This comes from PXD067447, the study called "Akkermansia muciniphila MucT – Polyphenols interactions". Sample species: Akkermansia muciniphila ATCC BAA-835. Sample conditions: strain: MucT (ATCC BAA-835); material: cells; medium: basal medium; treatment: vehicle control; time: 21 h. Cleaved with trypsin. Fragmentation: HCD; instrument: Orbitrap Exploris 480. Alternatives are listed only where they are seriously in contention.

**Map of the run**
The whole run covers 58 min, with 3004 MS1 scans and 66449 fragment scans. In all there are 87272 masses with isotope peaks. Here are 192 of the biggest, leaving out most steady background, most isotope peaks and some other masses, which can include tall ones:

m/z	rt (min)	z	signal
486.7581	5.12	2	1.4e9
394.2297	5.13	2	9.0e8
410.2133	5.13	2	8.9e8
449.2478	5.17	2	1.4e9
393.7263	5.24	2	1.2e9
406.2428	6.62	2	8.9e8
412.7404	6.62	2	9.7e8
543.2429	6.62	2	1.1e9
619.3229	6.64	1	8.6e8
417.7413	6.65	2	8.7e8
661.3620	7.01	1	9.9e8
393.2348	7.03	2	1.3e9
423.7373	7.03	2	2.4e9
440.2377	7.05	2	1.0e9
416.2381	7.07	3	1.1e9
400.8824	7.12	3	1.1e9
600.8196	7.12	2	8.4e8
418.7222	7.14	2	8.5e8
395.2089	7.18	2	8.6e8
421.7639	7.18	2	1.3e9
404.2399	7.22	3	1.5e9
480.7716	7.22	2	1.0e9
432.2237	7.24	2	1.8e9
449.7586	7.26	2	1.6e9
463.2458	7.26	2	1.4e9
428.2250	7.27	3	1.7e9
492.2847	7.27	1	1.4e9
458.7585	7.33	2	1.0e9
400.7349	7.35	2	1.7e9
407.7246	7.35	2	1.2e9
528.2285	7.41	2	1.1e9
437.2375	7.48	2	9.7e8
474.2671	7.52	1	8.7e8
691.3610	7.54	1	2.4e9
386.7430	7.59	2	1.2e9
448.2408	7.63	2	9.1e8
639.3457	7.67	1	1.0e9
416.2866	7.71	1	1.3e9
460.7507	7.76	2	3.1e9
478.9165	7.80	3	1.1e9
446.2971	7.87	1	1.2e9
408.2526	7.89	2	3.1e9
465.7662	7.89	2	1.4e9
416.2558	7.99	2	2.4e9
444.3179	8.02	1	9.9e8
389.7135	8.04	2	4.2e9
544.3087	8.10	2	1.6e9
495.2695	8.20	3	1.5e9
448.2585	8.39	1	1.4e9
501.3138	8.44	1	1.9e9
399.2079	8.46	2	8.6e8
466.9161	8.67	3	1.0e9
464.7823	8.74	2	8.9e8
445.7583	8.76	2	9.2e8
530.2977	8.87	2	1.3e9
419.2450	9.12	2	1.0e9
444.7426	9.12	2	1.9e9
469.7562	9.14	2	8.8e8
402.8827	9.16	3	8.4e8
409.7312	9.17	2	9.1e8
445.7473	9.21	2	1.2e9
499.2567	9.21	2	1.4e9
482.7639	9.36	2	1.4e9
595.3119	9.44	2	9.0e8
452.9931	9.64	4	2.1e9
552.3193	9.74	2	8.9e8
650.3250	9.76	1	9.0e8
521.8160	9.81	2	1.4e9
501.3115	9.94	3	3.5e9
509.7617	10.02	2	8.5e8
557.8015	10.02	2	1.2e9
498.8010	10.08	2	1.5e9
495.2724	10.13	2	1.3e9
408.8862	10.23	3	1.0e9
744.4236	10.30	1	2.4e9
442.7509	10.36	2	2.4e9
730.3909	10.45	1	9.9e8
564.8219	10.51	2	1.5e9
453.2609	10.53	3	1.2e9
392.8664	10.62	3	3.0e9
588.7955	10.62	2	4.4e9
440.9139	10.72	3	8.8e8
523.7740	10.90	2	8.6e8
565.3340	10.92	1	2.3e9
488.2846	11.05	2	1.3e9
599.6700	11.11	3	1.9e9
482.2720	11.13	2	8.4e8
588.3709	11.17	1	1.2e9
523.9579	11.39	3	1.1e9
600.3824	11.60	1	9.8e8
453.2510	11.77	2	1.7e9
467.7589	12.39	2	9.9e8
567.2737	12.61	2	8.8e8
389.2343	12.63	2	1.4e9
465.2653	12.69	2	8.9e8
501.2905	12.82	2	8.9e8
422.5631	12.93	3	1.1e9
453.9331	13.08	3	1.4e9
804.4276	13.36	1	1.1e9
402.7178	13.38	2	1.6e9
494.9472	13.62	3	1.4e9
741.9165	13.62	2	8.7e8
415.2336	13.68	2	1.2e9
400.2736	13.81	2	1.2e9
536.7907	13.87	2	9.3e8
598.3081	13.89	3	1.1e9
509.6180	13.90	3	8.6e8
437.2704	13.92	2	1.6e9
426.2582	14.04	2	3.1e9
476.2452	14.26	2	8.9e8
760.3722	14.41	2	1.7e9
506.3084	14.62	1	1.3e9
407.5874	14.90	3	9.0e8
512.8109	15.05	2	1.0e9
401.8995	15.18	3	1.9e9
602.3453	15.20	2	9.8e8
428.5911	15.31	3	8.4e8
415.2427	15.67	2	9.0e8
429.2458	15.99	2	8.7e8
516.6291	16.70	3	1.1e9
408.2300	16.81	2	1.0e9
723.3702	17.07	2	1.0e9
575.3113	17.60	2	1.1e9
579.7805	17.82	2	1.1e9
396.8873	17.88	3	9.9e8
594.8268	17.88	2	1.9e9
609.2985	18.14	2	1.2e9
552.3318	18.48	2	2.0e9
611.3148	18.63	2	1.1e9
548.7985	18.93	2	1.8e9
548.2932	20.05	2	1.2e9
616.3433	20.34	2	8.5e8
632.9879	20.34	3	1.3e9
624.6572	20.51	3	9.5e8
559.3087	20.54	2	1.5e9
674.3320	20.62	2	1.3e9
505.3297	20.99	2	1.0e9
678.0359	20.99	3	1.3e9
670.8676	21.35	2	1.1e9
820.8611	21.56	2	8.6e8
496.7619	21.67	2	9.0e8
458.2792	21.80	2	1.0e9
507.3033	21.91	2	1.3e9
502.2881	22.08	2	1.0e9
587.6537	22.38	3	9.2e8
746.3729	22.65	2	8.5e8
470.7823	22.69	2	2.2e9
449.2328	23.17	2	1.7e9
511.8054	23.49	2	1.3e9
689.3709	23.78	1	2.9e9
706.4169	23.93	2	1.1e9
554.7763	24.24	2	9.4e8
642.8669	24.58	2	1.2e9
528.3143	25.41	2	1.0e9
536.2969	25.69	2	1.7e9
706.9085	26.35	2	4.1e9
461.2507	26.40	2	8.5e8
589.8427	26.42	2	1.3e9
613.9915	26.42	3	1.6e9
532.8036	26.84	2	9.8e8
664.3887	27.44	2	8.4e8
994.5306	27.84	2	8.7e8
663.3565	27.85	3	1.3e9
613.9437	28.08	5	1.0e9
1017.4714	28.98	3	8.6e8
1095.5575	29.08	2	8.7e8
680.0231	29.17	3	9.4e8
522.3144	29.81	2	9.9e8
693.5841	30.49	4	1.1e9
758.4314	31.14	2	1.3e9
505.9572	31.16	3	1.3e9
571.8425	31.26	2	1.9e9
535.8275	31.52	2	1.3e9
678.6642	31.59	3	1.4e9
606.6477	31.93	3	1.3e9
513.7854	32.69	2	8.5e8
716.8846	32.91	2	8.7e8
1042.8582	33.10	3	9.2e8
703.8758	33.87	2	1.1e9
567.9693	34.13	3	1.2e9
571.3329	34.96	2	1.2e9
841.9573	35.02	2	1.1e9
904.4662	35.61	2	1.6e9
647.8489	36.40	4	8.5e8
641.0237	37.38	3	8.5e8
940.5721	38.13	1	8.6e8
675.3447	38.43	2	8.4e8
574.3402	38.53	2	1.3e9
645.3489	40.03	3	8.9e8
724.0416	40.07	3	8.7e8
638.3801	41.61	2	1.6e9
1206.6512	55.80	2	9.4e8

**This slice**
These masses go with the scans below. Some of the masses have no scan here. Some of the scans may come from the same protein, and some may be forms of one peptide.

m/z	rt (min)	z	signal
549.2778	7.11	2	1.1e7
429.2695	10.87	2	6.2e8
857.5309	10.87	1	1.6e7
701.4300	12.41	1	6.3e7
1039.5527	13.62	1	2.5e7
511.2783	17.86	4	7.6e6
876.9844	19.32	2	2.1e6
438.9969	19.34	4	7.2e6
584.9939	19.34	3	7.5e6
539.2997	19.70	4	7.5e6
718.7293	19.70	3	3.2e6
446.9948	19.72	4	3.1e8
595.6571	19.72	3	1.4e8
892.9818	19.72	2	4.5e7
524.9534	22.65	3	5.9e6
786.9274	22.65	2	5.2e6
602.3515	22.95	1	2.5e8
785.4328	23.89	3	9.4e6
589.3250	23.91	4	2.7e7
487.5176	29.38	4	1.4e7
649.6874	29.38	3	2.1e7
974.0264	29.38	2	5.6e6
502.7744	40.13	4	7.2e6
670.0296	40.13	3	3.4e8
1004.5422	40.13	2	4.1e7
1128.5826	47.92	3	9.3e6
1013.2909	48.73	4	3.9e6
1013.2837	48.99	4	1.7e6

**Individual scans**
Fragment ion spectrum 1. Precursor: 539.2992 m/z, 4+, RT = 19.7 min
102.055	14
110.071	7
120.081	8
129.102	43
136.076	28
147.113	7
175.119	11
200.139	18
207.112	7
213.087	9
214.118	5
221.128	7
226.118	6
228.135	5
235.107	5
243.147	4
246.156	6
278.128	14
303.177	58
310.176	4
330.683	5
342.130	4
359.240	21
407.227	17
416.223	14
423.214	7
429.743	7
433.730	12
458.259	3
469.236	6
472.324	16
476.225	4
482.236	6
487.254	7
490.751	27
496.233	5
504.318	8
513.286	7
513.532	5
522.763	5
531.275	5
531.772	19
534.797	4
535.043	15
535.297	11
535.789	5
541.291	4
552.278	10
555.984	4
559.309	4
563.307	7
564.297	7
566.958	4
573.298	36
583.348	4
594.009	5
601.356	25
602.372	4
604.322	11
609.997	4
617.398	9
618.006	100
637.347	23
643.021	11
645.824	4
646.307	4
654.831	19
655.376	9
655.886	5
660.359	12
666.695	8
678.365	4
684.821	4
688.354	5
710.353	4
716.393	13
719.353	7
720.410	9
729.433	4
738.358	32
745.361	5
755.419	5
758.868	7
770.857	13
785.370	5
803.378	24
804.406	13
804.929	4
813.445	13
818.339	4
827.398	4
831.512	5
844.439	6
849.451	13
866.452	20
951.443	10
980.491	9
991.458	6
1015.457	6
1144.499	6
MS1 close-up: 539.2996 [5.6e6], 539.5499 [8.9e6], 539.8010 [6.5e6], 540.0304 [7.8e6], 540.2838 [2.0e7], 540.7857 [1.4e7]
Peak assignments:
175.12,y1 +R
303.18,y2 +Q
423.21,y7 2+
610.00,y15 3+
643.02,y16 3+ +V
228.14,b2 +NI
655.38,b11 2+
755.42,b13 2+ +AE
555.98,b14 3+ +R
618.01,b16 3+ +AD
310.18,b3-NH3
200.14,a2
534.80,prec-H2O 4+
535.04,prec-NH3 4+
102.06,E immonium
535.30,prec-NH3 4+ M+1
Leading candidate: NIVLSRREVIEAERADQR - probable, 90%

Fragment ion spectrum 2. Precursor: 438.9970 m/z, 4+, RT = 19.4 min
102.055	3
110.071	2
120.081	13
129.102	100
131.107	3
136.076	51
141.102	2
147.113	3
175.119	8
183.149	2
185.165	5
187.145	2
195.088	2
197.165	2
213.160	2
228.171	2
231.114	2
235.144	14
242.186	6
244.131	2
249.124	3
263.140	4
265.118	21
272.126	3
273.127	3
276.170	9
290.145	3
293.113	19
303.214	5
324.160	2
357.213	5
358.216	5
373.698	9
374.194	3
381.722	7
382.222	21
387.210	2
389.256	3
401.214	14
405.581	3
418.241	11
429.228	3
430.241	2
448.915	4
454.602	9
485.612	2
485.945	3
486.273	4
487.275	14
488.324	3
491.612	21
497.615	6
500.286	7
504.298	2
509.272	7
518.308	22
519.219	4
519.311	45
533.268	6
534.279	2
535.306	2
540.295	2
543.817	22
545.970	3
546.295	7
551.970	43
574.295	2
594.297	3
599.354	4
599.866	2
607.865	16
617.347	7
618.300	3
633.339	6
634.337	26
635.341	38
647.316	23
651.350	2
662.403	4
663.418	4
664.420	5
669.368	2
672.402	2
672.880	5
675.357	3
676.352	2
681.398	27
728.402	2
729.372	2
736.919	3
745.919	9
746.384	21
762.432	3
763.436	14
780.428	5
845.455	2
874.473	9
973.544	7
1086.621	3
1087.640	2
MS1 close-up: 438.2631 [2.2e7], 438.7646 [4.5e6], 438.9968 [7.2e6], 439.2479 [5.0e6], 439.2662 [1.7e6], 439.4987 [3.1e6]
Peak assignments:
147.11,y1 +K
303.21,y2 +R
418.24,y3 +D
533.27,y4 +D
647.32,y5 +N
324.16,y5 2+
746.38,y6 +V
373.70,y6 2+
874.47,y7 +K
973.54,y8 +V
487.28,y8 2+
1086.62,y9 +I
543.82,y9 2+
607.87,y10 2+ +K
405.58,y10 3+
681.40,y11 2+ +F
454.60,y11 3+
745.92,y12 2+ +E
497.62,y12 3+
551.97,y13 3+ +Y
263.14,b2 +VY
780.43,b6
504.30,b8 2+ +VK
129.10,y1-H2O
401.21,y3-NH3
429.23,y7-NH3 2+
535.31,y9-NH3 2+
599.35,y10-NH3 2+
672.40,y11-H2O 2+
672.88,y11-NH3 2+
736.92,y12-H2O 2+
235.14,a2
185.17,IV-CO internal
213.16,IV internal
228.17,VK internal
242.19,KI internal
265.12,YE-CO internal
276.17,FK internal
293.11,YE internal
389.26,FKI internal
488.32,FKIV internal
102.06,E immonium
120.08,F immonium
136.08,Y immonium
Leading candidate: VYEFKIVKVNDDRK - secure, 99%

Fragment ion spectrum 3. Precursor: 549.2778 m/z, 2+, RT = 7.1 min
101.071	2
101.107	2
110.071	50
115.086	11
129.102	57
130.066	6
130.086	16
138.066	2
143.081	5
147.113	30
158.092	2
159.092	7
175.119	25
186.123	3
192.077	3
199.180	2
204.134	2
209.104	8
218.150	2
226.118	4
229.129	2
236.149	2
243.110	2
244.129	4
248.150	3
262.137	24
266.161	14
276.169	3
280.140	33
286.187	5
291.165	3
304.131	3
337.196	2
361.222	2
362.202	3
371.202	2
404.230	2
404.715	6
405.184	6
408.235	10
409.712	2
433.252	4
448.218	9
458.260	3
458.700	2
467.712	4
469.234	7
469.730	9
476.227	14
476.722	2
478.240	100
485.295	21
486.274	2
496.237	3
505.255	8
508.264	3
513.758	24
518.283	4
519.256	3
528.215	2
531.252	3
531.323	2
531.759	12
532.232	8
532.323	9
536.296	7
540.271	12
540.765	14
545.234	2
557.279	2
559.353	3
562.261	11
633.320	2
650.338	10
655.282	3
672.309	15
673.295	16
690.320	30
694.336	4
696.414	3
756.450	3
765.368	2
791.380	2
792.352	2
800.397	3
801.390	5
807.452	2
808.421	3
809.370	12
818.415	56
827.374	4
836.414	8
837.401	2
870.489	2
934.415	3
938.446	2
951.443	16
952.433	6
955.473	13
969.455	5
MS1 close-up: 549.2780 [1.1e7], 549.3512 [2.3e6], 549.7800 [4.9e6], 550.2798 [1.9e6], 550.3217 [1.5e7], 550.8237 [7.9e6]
Peak assignments:
147.11,y1 +K
262.14,y2 +D
448.22,y3 +W
562.26,y4 +N
690.32,y5 +Q
818.42,y6 +K
409.71,y6 2+
955.47,y7 +H
478.24,y7 2+
513.76,y8 2+ +A
143.08,b2 +AA
280.14,b3 +H
408.24,b4 +K
536.30,b5 +Q
650.34,b6 +N
836.41,b7 +W
951.44,b8 +D
476.23,b8 2+
129.10,y1-H2O
130.09,y1-NH3
244.13,y2-H2O
545.23,y4-NH3
672.31,y5-H2O
673.30,y5-NH3
800.40,y6-H2O
801.39,y6-NH3
938.45,y7-NH3
469.23,y7-H2O 2+
469.73,y7-NH3 2+
518.28,b5-H2O
934.42,b8-NH3
467.71,b8-NH3 2+
115.09,a2
808.42,a7
540.27,prec-H2O 2+
540.77,prec-NH3 2+
209.10,AH internal
243.11,QN internal
266.16,HK internal
337.20,AHK internal
371.20,KQN internal
508.26,HKQN internal
557.28,KQNW internal
101.07,Q immonium
101.11,K immonium
110.07,H immonium
159.09,W immonium
Leading candidate: AAHKQNWDK - secure, 99%

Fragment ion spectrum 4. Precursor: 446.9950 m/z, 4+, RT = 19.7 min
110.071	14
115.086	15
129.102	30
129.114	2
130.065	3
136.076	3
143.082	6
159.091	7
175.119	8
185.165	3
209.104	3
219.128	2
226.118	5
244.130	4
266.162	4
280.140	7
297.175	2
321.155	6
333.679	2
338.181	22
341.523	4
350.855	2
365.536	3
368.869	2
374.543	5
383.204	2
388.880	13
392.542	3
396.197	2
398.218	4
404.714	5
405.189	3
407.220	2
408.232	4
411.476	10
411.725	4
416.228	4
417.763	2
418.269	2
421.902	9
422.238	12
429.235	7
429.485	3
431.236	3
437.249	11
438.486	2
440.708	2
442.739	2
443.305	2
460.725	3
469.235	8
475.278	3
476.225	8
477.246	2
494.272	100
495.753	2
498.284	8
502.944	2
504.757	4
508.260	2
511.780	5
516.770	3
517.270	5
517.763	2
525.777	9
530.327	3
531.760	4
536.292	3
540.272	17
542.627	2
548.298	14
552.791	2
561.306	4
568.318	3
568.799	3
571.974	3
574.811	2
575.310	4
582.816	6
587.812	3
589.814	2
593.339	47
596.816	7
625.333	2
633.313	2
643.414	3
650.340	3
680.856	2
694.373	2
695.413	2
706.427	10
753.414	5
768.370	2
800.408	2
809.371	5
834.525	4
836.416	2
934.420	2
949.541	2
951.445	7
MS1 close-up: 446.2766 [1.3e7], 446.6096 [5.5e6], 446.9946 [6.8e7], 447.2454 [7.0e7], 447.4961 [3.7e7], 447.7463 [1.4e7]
Compared with scan 3, the neutral mass is about 687.41 Da heavier. Recurring here: scan 3's b2, b3, b4, b5, b6, b7, b8 and b8 2+. Moved by the same mass, divided by the ion's charge: scan 3's y1 to 834.53 (y7 here), y2 to 949.54 (y8 here), y6 2+ to 753.41 (y12 2+ here).
Peak assignments:
175.12,y1 +R
338.18,y2 +Y
437.25,y3 +V
219.13,y3 2+
494.27,y4 +G
593.34,y5 +V
297.18,y5 2+
706.43,y6 +I
834.53,y7 +K
417.76,y7 2+
949.54,y8 +D
475.28,y8 2+
568.32,y9 2+ +W
625.33,y10 2+ +N
753.41,y12 2+ +KQ
548.30,y13 3+ +H
411.48,y13 4+
571.97,y14 3+ +A
429.24,y14 4+
143.08,b2 +AA
280.14,b3 +H
408.23,b4 +K
536.29,b5 +Q
650.34,b6 +N
836.42,b7 +W
951.45,b8 +D
476.23,b8 2+
540.27,b9 2+ +K
596.82,b10 2+ +I
398.22,b10 3+
431.24,b11 3+ +V
321.16,y2-NH3
477.25,y4-NH3
680.86,y11-NH3 2+
633.31,b6-NH3
934.42,b8-NH3
531.76,b9-NH3 2+
587.81,b10-H2O 2+
115.09,a2
442.74,prec-NH3 4+
209.10,AH internal
244.13,DK internal
266.16,HK internal
508.26,HKQN internal
110.07,H immonium
129.11,R immonium
136.08,Y immonium
159.09,W immonium
411.73,y13 4+ M+1
418.27,y7 2+ M+1
429.49,y14 4+ M+1
Leading candidate: AAHKQNWDKIVGVYR - secure, 99%

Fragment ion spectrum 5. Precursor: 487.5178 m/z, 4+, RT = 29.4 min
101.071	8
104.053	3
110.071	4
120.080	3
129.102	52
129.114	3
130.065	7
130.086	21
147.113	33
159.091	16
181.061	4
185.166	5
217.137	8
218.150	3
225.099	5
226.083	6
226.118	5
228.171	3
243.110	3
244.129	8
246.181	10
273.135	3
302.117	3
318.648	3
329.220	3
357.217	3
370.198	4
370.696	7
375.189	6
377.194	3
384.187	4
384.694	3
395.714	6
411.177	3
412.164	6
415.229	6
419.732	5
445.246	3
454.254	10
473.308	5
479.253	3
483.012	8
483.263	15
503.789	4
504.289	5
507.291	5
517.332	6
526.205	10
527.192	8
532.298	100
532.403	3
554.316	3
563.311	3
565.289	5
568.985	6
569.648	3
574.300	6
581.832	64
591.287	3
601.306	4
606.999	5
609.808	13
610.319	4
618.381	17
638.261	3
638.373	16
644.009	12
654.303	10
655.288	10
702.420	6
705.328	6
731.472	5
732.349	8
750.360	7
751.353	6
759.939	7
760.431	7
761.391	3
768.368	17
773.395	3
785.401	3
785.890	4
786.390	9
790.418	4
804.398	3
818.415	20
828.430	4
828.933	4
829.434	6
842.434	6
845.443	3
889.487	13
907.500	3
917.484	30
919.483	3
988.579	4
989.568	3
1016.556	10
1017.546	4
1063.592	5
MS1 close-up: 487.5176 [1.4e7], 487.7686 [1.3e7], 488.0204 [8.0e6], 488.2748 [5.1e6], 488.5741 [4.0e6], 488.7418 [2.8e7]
Peak assignments:
147.11,y1 +K
246.18,y2 +V
473.31,y5 +GGL
907.50,y8 +YRD
454.25,y8 2+
503.79,y9 2+ +V
1063.59,y10 +G
532.30,y10 2+
581.83,y11 2+ +V
638.37,y12 2+ +I
702.42,y13 2+ +K
759.94,y14 2+ +D
568.99,y15 3+ +W
607.00,y16 3+ +N
243.11,b2 +QN
785.40,b6
129.10,y1-H2O
130.09,y1-NH3
228.17,y2-H2O
889.49,y8-H2O
445.25,y8-H2O 2+
225.10,b2-H2O
226.08,b2-NH3
411.18,b3-H2O
412.16,b3-NH3
526.21,b4-H2O
527.19,b4-NH3
654.30,b5-H2O
655.29,b5-NH3
768.37,b6-NH3
785.89,b14-H2O 2+
786.39,b14-NH3 2+
842.43,b15-H2O 2+
101.07,a1
483.01,prec-H2O 4+
483.26,prec-NH3 4+
244.13,DK internal
129.11,R immonium
159.09,W immonium
504.29,y9 2+ M+1
Leading candidate: QNWDKIVGVYRDGGLVK - secure, 99%

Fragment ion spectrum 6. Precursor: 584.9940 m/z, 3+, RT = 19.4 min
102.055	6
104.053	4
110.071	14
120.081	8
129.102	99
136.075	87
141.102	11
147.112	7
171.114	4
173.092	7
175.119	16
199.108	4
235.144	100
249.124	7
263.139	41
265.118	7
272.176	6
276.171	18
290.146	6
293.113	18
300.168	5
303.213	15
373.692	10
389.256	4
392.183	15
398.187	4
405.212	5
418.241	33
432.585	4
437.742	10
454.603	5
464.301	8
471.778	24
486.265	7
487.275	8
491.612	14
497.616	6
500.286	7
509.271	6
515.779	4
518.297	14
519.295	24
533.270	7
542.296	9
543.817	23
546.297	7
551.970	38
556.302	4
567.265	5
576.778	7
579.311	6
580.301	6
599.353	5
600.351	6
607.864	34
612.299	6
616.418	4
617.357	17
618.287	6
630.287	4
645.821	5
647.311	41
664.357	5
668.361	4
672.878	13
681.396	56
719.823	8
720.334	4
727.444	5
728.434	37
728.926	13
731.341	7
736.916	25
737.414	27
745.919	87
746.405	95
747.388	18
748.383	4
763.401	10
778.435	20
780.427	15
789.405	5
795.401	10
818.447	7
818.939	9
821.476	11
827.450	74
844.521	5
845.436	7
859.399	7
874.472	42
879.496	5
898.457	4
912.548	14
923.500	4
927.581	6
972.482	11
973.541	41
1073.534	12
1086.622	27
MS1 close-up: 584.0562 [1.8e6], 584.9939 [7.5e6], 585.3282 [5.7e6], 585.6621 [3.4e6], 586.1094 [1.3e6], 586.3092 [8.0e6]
The same neutral mass as scan 2, in a different charge state and at about the same time. The peaks in common include scan 2's y9, y9 2+, y10 2+, y11 2+, y11 3+, y12 2+, y12 3+ and y13 3+.
Peak assignments:
147.11,y1 +K
303.21,y2 +R
418.24,y3 +D
533.27,y4 +D
647.31,y5 +N
373.69,y6 2+ +V
874.47,y7 +K
437.74,y7 2+
973.54,y8 +V
487.28,y8 2+
1086.62,y9 +I
543.82,y9 2+
607.86,y10 2+ +K
681.40,y11 2+ +F
454.60,y11 3+
745.92,y12 2+ +E
497.62,y12 3+
827.45,y13 2+ +Y
551.97,y13 3+
263.14,b2 +VY
392.18,b3 +E
780.43,b6 +FKI
879.50,b7 +V
129.10,y1-H2O
630.29,y5-NH3
599.35,y10-NH3 2+
736.92,y12-H2O 2+
818.45,y13-H2O 2+
818.94,y13-NH3 2+
763.40,b6-NH3
235.14,a2
579.31,prec-NH3 3+
265.12,YE-CO internal
276.17,FK internal
293.11,YE internal
389.26,FKI internal
405.21,EFK internal
518.30,EFKI internal
102.06,E immonium
120.08,F immonium
136.08,Y immonium
737.41,y12-H2O 2+ M+1
Leading candidate: VYEFKIVKVNDDRK - secure, 99%

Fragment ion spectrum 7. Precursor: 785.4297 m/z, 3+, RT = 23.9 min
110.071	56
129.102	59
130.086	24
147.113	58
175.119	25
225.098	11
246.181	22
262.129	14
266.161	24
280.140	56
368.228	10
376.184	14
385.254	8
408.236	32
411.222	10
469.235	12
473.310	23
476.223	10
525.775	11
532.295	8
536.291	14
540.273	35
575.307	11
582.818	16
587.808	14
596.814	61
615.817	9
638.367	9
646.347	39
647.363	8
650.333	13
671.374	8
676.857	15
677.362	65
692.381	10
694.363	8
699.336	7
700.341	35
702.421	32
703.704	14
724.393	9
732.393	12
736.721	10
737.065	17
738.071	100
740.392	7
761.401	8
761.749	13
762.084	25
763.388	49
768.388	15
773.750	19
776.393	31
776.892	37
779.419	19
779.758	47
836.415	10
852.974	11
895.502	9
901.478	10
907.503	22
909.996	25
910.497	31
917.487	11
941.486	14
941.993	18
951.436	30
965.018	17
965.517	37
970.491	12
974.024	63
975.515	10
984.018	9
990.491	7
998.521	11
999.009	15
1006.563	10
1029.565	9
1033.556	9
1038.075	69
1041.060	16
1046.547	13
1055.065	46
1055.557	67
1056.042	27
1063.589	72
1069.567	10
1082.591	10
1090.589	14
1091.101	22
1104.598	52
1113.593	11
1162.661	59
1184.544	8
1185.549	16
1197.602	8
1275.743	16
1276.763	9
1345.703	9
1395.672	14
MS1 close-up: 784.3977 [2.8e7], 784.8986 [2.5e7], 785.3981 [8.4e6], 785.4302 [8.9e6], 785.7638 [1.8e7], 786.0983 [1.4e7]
Relative to scan 5, this peptide measures about 407.23 Da heavier. Shared peaks include scan 5's y1, y2, y5, y8, y10, y10 2+, y12 2+ and y13 2+. Shifted by that mass: that scan's b2 to 650.33 (b6 here).
Peak assignments:
147.11,y1 +K
246.18,y2 +V
473.31,y5 +GGL
907.50,y8 +YRD
1006.56,y9 +V
1063.59,y10 +G
532.30,y10 2+
1162.66,y11 +V
1275.74,y12 +I
638.37,y12 2+
702.42,y13 2+ +K
852.97,y15 2+ +WD
910.00,y16 2+ +N
974.02,y17 2+ +Q
1038.08,y18 2+ +K
692.38,y18 3+
738.07,y19 3+ +H
761.75,y20 3+ +A
280.14,b3 +AAH
408.24,b4 +K
536.29,b5 +Q
650.33,b6 +N
836.42,b7 +W
951.44,b8 +D
476.22,b8 2+
540.27,b9 2+ +K
596.81,b10 2+ +I
646.35,b11 2+ +V
724.39,b13 2+ +GV
941.49,b16 2+ +YRD
998.52,b18 2+ +GG
1055.07,b19 2+ +L
1104.60,b20 2+ +V
129.10,y1-H2O
130.09,y1-NH3
1046.55,y10-NH3
901.48,y16-NH3 2+
965.02,y17-H2O 2+
965.52,y17-NH3 2+
1029.57,y18-NH3 2+
262.13,b3-H2O
587.81,b10-H2O 2+
779.42,prec-H2O 3+
779.76,prec-NH3 3+
266.16,HK internal
110.07,H immonium
762.08,y20 3+ M+1
910.50,y16 2+ M+1
941.99,b16 2+ M+1
Leading candidate: AAHKQNWDKIVGVYRDGGLVK - secure, 99%

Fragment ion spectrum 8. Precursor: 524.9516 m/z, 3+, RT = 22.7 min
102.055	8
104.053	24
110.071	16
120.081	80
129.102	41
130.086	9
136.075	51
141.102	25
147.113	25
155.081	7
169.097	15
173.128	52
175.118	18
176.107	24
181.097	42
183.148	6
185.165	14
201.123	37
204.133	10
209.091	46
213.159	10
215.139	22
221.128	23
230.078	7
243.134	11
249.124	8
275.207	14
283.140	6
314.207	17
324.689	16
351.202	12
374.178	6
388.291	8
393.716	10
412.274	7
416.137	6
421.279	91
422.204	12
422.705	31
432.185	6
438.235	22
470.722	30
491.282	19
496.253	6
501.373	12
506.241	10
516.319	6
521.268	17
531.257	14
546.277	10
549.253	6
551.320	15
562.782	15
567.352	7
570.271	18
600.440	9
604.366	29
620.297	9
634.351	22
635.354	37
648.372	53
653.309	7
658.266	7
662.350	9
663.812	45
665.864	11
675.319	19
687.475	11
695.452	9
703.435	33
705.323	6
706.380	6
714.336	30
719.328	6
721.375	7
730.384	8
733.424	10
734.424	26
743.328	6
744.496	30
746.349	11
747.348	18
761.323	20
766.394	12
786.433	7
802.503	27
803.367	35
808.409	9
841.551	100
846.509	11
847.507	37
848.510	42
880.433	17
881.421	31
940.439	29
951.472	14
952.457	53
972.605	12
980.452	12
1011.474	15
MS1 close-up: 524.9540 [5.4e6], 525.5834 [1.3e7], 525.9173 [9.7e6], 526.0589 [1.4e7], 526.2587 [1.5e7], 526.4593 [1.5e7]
Peak assignments:
147.11,y1 +K
491.28,y4 +SKE
604.37,y5 +L
703.44,y6 +V
802.50,y7 +V
972.61,y9 +GI
665.86,y12 2+ +NDE
730.38,y13 2+ +E
243.13,b2 +LE
658.27,b6
129.10,y1-H2O
130.09,y1-NH3
721.38,y13-H2O 2+
951.47,b9-H2O
952.46,b9-NH3
215.14,a2
102.06,E immonium
Leading candidate: LENDEGIVVLSKEK - probable, 90%
Probable second peptide in the scan: TVLVLSSATR, charge 2, m/z 523.81; its peaks: y1 175.12, b2 201.12, b3 314.21, y5 521.27, y6 634.35, y7 733.42, y8 846.51

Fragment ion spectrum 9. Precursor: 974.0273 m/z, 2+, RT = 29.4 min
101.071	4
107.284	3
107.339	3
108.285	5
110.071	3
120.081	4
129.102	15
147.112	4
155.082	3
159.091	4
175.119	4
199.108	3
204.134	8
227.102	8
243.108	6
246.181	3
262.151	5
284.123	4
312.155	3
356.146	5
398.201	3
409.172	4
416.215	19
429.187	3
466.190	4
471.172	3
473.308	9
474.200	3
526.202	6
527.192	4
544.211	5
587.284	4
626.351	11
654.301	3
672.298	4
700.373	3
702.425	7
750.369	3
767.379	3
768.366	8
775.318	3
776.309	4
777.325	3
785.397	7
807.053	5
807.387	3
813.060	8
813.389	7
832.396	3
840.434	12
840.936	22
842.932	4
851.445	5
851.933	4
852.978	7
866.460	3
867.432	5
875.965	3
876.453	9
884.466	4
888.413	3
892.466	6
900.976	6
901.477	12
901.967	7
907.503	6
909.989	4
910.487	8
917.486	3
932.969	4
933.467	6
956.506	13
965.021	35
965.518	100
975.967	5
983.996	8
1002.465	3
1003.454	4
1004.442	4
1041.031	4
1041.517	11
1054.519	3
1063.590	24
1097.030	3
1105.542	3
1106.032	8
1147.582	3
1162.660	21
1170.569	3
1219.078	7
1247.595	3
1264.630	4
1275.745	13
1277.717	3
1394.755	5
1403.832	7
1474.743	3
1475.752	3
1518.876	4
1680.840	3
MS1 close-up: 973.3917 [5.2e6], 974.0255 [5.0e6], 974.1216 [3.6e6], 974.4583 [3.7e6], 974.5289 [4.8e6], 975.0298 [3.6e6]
Same neutral mass as scan 5, at another charge and at about the same time. Shared peaks include scan 5's b2, b6, y1, y2, y5, y8, y10 and y13 2+.
Peak assignments:
147.11,y1 +K
246.18,y2 +V
473.31,y5 +GGL
907.50,y8 +YRD
1063.59,y10 +GV
1162.66,y11 +V
1275.75,y12 +I
1403.83,y13 +K
702.43,y13 2+
1518.88,y14 +D
852.98,y15 2+ +W
909.99,y16 2+ +N
243.11,b2 +QN
429.19,b3 +W
544.21,b4 +D
672.30,b5 +K
785.40,b6 +I
884.47,b7 +V
1474.74,b12
851.45,b15 2+ +GGL
900.98,b16 2+ +V
129.10,y1-H2O
901.48,y16-NH3 2+
526.20,b4-H2O
527.19,b4-NH3
654.30,b5-H2O
767.38,b6-H2O
768.37,b6-NH3
866.46,b7-H2O
867.43,b7-NH3
842.93,b15-NH3 2+
892.47,b16-NH3 2+
101.07,a1
965.02,prec-H2O 2+
965.52,prec-NH3 2+
159.09,W immonium
910.49,y16 2+ M+1
1475.75,b12 M+1
Leading candidate: QNWDKIVGVYRDGGLVK - secure, 99%

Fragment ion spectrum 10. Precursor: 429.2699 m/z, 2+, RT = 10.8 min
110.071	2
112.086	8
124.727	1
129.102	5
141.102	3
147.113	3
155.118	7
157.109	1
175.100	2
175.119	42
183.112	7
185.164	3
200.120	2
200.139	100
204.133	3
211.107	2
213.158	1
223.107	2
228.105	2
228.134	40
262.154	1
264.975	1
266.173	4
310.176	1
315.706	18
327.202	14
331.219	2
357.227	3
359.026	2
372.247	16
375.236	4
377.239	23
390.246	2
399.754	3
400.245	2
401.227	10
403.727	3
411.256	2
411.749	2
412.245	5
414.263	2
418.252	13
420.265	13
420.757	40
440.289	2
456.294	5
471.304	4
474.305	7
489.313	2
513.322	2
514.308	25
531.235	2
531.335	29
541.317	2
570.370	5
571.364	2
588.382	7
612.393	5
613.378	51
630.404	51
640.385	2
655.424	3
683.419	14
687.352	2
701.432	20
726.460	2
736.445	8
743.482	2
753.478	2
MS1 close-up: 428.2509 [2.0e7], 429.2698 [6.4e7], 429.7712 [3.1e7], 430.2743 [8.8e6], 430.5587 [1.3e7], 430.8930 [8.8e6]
Peak assignments:
175.12,y1 +R
331.22,y2 +R
418.25,y3 +S
531.34,y4 +L
266.17,y4 2+
630.40,y5 +V
315.71,y5 2+
743.48,y6 +I
372.25,y6 2+
228.13,b2 +NI
327.20,b3 +V
440.29,b4 +L
683.42,b6 +SR
157.11,y1-H2O
400.25,y3-H2O
401.23,y3-NH3
513.32,y4-H2O
514.31,y4-NH3
612.39,y5-H2O
613.38,y5-NH3
726.46,y6-NH3
211.11,b2-NH3
310.18,b3-NH3
200.14,a2
655.42,a6
420.27,prec-H2O 2+
420.76,prec-NH3 2+
185.16,IV-CO internal
213.16,IV internal
357.23,LSR internal
456.29,VLSR internal
112.09,R-NH3 immonium
Leading candidate: NIVLSRR - secure, 99%

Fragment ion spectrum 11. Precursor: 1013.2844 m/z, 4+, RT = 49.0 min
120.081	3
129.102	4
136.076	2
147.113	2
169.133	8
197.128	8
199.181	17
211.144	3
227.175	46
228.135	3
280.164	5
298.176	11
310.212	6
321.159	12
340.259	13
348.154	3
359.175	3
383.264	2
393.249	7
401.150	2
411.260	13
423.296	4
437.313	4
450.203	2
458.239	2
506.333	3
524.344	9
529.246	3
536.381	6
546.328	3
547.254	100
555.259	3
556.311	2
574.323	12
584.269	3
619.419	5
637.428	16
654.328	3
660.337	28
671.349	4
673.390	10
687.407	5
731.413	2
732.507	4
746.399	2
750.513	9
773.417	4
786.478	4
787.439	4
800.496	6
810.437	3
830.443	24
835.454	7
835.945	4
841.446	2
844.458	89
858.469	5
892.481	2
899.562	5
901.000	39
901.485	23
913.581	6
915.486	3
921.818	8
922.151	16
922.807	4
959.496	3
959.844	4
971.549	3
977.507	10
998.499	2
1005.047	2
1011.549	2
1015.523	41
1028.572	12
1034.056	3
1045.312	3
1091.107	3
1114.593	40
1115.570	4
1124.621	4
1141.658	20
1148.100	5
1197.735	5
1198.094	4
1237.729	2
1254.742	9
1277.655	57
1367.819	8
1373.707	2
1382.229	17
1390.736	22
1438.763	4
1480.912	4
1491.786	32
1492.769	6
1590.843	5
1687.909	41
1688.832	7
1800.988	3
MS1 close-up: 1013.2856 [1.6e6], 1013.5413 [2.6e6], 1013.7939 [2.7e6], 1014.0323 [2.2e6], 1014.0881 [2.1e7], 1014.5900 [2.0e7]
Peak assignments:
147.11,y1 +K
977.51,y16 2+
1034.06,y17 2+ +I
1148.10,y19 2+ +DI
841.45,y21 3+ +QV
1382.23,y24 2+ +PGS
921.82,y24 3+
1438.76,y25 2+ +L
959.50,y25 3+
228.14,b3 +GGL
359.18,b4 +M
458.24,b5 +V
671.35,b7 +NV
1590.84,b30 2+
129.10,y1-H2O
1114.59,y9-H2O
1115.57,y9-NH3
1373.71,y24-NH3 2+
555.26,b6-NH3
654.33,b7-NH3
120.08,F immonium
136.08,Y immonium
922.15,y24 3+ M+1
Leading candidate: GGLMVNVGVEAFLPGSQVDIIPPRDLNEYVGKVYEFK - probable, 90%

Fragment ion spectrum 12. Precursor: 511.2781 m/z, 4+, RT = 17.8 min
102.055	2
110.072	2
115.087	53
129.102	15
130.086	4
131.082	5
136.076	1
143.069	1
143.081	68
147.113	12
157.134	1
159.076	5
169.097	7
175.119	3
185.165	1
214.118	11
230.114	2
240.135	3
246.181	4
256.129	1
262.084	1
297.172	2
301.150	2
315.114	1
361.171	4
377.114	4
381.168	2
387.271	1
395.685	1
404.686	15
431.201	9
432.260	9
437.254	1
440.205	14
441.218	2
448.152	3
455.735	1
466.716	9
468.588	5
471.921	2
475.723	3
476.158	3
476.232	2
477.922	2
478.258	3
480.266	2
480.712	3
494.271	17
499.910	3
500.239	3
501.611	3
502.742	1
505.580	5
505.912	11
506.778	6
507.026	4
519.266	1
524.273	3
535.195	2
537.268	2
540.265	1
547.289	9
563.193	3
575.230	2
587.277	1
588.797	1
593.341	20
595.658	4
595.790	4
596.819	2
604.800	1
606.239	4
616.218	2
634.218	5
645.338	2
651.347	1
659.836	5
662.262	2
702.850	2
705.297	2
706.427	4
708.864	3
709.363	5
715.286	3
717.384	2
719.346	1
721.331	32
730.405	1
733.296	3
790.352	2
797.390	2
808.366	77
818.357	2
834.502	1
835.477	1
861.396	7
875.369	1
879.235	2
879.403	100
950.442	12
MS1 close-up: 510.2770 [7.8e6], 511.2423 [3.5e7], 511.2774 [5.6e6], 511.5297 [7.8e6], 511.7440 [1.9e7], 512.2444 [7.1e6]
Relative to scan 4, the neutral mass is about 257.13 Da heavier. Shared peaks include scan 4's y1, y3, y4, y5, y5 2+ and y6. Shifted by that mass, divided by the ion's charge: that scan's b3 to 537.27 (b5 here), b8 2+ to 604.80 (b10 2+ here).
Peak assignments:
175.12,y1 +R
437.25,y3 +VY
494.27,y4 +G
593.34,y5 +V
297.17,y5 2+
706.43,y6 +I
595.66,y15 3+
537.27,b5
547.29,b9 2+
604.80,b10 2+ +D
240.14,b2-H2O
519.27,b5-H2O
595.79,b10-H2O 2+
659.84,b11-H2O 2+
102.06,a1
506.78,prec-H2O 4+
507.03,prec-NH3 4+
110.07,H immonium
136.08,Y immonium
Leading candidate: EKAAHKQNWDKIVGVYR - probable, 90%

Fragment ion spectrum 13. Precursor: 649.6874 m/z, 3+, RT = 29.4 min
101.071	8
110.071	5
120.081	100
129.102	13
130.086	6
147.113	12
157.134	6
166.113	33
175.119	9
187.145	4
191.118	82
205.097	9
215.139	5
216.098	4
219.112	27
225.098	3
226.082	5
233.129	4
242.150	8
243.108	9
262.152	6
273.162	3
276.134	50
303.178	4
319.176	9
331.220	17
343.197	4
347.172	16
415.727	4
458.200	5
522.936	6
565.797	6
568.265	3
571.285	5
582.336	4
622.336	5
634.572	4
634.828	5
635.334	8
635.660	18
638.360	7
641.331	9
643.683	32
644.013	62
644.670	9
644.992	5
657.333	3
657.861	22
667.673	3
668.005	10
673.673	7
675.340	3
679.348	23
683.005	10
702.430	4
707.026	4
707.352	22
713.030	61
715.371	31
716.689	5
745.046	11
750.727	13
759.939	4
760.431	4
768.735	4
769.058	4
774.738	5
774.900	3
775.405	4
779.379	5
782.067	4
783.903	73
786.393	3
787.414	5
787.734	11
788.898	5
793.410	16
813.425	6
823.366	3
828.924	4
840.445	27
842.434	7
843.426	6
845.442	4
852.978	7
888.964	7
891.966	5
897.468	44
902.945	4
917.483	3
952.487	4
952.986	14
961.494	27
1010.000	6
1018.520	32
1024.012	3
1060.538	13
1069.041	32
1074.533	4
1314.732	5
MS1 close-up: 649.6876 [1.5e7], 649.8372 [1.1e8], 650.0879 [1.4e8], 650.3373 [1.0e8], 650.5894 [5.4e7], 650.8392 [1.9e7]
The same neutral mass as scan 9, at another charge and at about the same time. Shared peaks include scan 9's b2, y1, y13 2+ and y15 2+.
Peak assignments:
147.11,y1 +K
702.43,y13 2+
759.94,y14 2+ +D
852.98,y15 2+ +W
243.11,b2 +QN
129.10,y1-H2O
130.09,y1-NH3
225.10,b2-H2O
226.08,b2-NH3
786.39,b14-NH3 2+
842.43,b15-H2O 2+
891.97,b16-H2O 2+
101.07,a1
643.68,prec-H2O 3+
644.01,prec-NH3 3+
Leading candidate: QNWDKIVGVYRDGGLVK - probable, 90%

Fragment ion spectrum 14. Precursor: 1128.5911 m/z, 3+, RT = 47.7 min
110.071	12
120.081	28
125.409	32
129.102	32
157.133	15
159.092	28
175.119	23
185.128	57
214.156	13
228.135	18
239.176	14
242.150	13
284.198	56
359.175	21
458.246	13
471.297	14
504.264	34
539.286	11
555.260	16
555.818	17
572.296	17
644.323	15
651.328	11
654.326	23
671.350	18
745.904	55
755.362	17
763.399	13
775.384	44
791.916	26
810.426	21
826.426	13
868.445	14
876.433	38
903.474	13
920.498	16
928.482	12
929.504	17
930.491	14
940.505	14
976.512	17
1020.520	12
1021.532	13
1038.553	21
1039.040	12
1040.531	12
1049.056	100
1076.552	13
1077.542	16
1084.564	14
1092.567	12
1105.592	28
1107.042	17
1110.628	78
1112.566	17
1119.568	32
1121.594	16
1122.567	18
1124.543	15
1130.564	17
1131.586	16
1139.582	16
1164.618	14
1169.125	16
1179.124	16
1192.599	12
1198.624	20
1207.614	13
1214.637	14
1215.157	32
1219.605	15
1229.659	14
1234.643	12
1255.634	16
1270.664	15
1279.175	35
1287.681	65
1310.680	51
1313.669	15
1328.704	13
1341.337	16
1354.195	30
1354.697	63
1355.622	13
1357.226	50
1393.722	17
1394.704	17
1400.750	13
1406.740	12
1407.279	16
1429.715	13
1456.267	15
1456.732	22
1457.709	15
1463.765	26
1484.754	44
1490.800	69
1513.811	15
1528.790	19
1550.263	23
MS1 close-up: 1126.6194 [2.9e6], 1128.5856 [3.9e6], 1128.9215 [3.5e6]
Against scan 11, the neutral mass is about 666.36 Da lighter. Recurring here: scan 11's b3, b4, b5 and b7. Shifted by that mass, divided by the ion's charge: that scan's y24 2+ to 1049.06 (y19 2+ here), y25 2+ to 1105.59 (y20 2+ here).
Peak assignments:
1400.75,y12
1513.81,y13 +I
928.48,y16 2+ +QVD
1049.06,y19 2+ +PGS
1105.59,y20 2+ +L
1179.12,y21 2+ +F
1214.64,y22 2+ +A
1279.18,y23 2+ +E
1328.70,y24 2+ +V
1357.23,y25 2+ +G
1406.74,y26 2+ +V
1463.77,y27 2+ +N
228.14,b3 +GGL
359.18,b4 +M
458.25,b5 +V
572.30,b6 +N
671.35,b7 +V
1287.68,b13
1528.79,b16 +PGS
129.10,y1-H2O
1076.55,y9-NH3
1040.53,y19-NH3 2+
555.26,b6-NH3
654.33,b7-NH3
810.43,b9-NH3
1270.66,b13-NH3
1215.16,b24-H2O 2+
120.08,F immonium
Leading candidate: GGLMVNVGVEAFLPGSQVDIIPPRDLNEYVGK - probable, 90%

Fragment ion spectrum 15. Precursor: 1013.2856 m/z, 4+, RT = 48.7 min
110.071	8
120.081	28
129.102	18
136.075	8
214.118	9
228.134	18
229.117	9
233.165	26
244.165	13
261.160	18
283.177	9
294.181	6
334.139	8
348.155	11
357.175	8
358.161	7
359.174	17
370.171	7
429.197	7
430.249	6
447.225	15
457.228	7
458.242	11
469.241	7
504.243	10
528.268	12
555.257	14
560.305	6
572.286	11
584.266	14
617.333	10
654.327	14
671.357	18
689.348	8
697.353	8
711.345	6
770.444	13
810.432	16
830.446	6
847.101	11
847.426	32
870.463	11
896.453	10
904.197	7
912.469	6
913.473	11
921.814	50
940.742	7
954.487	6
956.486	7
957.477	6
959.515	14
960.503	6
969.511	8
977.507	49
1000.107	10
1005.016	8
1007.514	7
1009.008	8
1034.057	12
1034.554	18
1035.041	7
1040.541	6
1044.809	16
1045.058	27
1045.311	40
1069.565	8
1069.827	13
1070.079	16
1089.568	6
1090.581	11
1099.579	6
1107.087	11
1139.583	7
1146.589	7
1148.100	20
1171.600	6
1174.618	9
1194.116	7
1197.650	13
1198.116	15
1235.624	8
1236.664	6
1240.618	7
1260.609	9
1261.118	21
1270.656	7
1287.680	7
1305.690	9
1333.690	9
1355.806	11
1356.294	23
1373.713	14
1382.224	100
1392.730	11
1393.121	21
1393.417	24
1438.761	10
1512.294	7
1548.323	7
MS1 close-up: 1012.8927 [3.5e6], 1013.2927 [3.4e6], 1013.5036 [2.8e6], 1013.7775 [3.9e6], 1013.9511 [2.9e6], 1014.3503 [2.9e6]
The same precursor as scan 11 and at about the same time. Recurring here: that scan's b7, y16 2+, y17 2+, y19 2+, y24 2+, y24 3+, y25 2+ and y25 3+.
Peak assignments:
294.18,y2 +FK
870.46,y7
977.51,y16 2+
1034.06,y17 2+ +I
1090.58,y18 2+ +I
1148.10,y19 2+ +D
1197.65,y20 2+ +V
1333.69,y23 2+ +GSQ
1382.22,y24 2+ +P
921.81,y24 3+
1438.76,y25 2+ +L
959.52,y25 3+
1512.29,y26 2+ +F
228.13,b3 +GGL
359.17,b4 +M
458.24,b5 +V
572.29,b6 +N
671.36,b7 +V
956.49,b10 +GVE
1287.68,b13 +AFL
129.10,y1-H2O
1139.58,y19-NH3 2+
1373.71,y24-NH3 2+
555.26,b6-NH3
654.33,b7-NH3
711.35,b8-NH3
1270.66,b13-NH3
430.25,a5
348.16,EAF internal
357.18,LNE internal
370.17,PGSQ internal
447.23,VEAF internal
469.24,PGSQV internal
584.27,PGSQVD internal
120.08,F immonium
136.08,Y immonium
1034.55,y17 2+ M+1
Leading candidate: GGLMVNVGVEAFLPGSQVDIIPPRDLNEYVGKVYEFK - probable, 90%

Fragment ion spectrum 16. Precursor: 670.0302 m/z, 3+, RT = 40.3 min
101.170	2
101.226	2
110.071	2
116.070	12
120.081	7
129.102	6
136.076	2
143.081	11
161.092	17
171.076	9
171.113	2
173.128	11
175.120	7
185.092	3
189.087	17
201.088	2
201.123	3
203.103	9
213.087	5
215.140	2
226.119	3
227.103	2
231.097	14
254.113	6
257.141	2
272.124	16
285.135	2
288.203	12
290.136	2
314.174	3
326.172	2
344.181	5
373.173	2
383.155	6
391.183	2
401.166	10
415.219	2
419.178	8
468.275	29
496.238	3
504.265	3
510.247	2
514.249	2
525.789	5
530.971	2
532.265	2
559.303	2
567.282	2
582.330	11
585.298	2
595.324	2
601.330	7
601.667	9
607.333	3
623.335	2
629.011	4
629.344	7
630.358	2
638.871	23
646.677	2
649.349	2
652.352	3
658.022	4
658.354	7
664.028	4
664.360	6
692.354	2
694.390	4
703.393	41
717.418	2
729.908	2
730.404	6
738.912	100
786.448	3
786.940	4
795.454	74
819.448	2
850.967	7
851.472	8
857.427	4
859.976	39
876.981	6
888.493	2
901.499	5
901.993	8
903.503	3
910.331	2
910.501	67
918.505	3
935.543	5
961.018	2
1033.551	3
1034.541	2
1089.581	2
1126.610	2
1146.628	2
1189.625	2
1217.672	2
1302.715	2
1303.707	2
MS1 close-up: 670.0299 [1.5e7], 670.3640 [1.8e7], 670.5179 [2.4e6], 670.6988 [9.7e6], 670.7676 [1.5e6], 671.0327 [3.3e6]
Peak assignments:
175.12,y1 +R
288.20,y2 +L
935.54,y7
468.28,y7 2+
525.79,y8 2+ +D
582.33,y9 2+ +I
638.87,y10 2+ +L
703.39,y11 2+ +E
738.91,y12 2+ +A
795.45,y13 2+ +L
859.98,y14 2+ +E
910.50,y15 2+ +T
607.33,y15 3+
961.02,y16 2+ +T
189.09,b2 +ST
290.14,b3 +T
419.18,b4 +E
532.27,b5 +L
1033.55,y8-NH3
1146.63,y9-NH3
630.36,y10-NH3 2+
694.39,y11-H2O 2+
729.91,y12-H2O 2+
730.40,y12-NH3 2+
786.45,y13-H2O 2+
786.94,y13-NH3 2+
850.97,y14-H2O 2+
901.50,y15-H2O 2+
901.99,y15-NH3 2+
171.08,b2-H2O
272.12,b3-H2O
401.17,b4-H2O
514.25,b5-H2O
161.09,a2
391.18,a4
504.27,a5
664.03,prec-H2O 3+
664.36,prec-NH3 3+
185.09,TT-H2O internal
201.09,AE internal
203.10,TT internal
213.09,TE-H2O internal
231.10,TE internal
314.17,ELA internal
326.17,TEL-H2O internal
344.18,TEL internal
415.22,TELA internal
120.08,F immonium
851.47,y14-H2O 2+ M+1
Leading candidate: STTELAELIDSKFRELR - secure, 99%

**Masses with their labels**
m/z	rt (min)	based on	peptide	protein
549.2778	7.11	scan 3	AAHKQNWDK	30S ribosomal protein S1 (B2UME1)
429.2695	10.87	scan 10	NIVLSRR	30S ribosomal protein S1 (B2UME1)
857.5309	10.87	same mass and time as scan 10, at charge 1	NIVLSRR	30S ribosomal protein S1 (B2UME1)
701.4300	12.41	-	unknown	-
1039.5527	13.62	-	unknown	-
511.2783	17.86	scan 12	EKAAHKQNWDKIVGVYR	30S ribosomal protein S1 (B2UME1)
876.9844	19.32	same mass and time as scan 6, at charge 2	VYEFKIVKVNDDRK	30S ribosomal protein S1 (B2UME1)
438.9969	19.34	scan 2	VYEFKIVKVNDDRK	30S ribosomal protein S1 (B2UME1)
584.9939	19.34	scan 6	VYEFKIVKVNDDRK	30S ribosomal protein S1 (B2UME1)
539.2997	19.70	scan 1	NIVLSRREVIEAERADQR	30S ribosomal protein S1 (B2UME1)
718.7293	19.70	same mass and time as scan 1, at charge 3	NIVLSRREVIEAERADQR	30S ribosomal protein S1 (B2UME1)
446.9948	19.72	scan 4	AAHKQNWDKIVGVYR	30S ribosomal protein S1 (B2UME1)
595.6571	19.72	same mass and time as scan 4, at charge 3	AAHKQNWDKIVGVYR	30S ribosomal protein S1 (B2UME1)
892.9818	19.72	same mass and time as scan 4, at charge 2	AAHKQNWDKIVGVYR	30S ribosomal protein S1 (B2UME1)
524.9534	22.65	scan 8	LENDEGIVVLSKEK	30S ribosomal protein S1 (B2UME1)
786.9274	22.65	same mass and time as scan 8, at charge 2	LENDEGIVVLSKEK	30S ribosomal protein S1 (B2UME1)
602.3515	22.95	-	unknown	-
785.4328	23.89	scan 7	AAHKQNWDKIVGVYRDGGLVK	30S ribosomal protein S1 (B2UME1)
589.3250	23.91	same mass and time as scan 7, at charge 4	AAHKQNWDKIVGVYRDGGLVK	30S ribosomal protein S1 (B2UME1)
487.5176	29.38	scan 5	QNWDKIVGVYRDGGLVK	30S ribosomal protein S1 (B2UME1)
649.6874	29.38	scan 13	QNWDKIVGVYRDGGLVK	30S ribosomal protein S1 (B2UME1)
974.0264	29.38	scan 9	QNWDKIVGVYRDGGLVK	30S ribosomal protein S1 (B2UME1)
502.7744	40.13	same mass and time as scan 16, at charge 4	STTELAELIDSKFRELR	30S ribosomal protein S1 (B2UME1)
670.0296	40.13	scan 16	STTELAELIDSKFRELR	30S ribosomal protein S1 (B2UME1)
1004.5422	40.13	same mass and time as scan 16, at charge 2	STTELAELIDSKFRELR	30S ribosomal protein S1 (B2UME1)
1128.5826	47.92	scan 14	GGLMVNVGVEAFLPGSQVDIIPPRDLNEYVGK	30S ribosomal protein S1 (B2UME1)
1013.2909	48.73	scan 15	GGLMVNVGVEAFLPGSQVDIIPPRDLNEYVGKVYEFK	30S ribosomal protein S1 (B2UME1)
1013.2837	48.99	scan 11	GGLMVNVGVEAFLPGSQVDIIPPRDLNEYVGKVYEFK	30S ribosomal protein S1 (B2UME1)

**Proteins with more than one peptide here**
- Scans 1, 2, 3, 4, 5, 6, 7, 8, 9, 10, 11, 12, 13, 14, 15 and 16: 12 peptides of 30S ribosomal protein S1 (Amuc_0247, B2UME1). These scans cover residues 2-18, 70-104 and 113-176 of its 562 residues.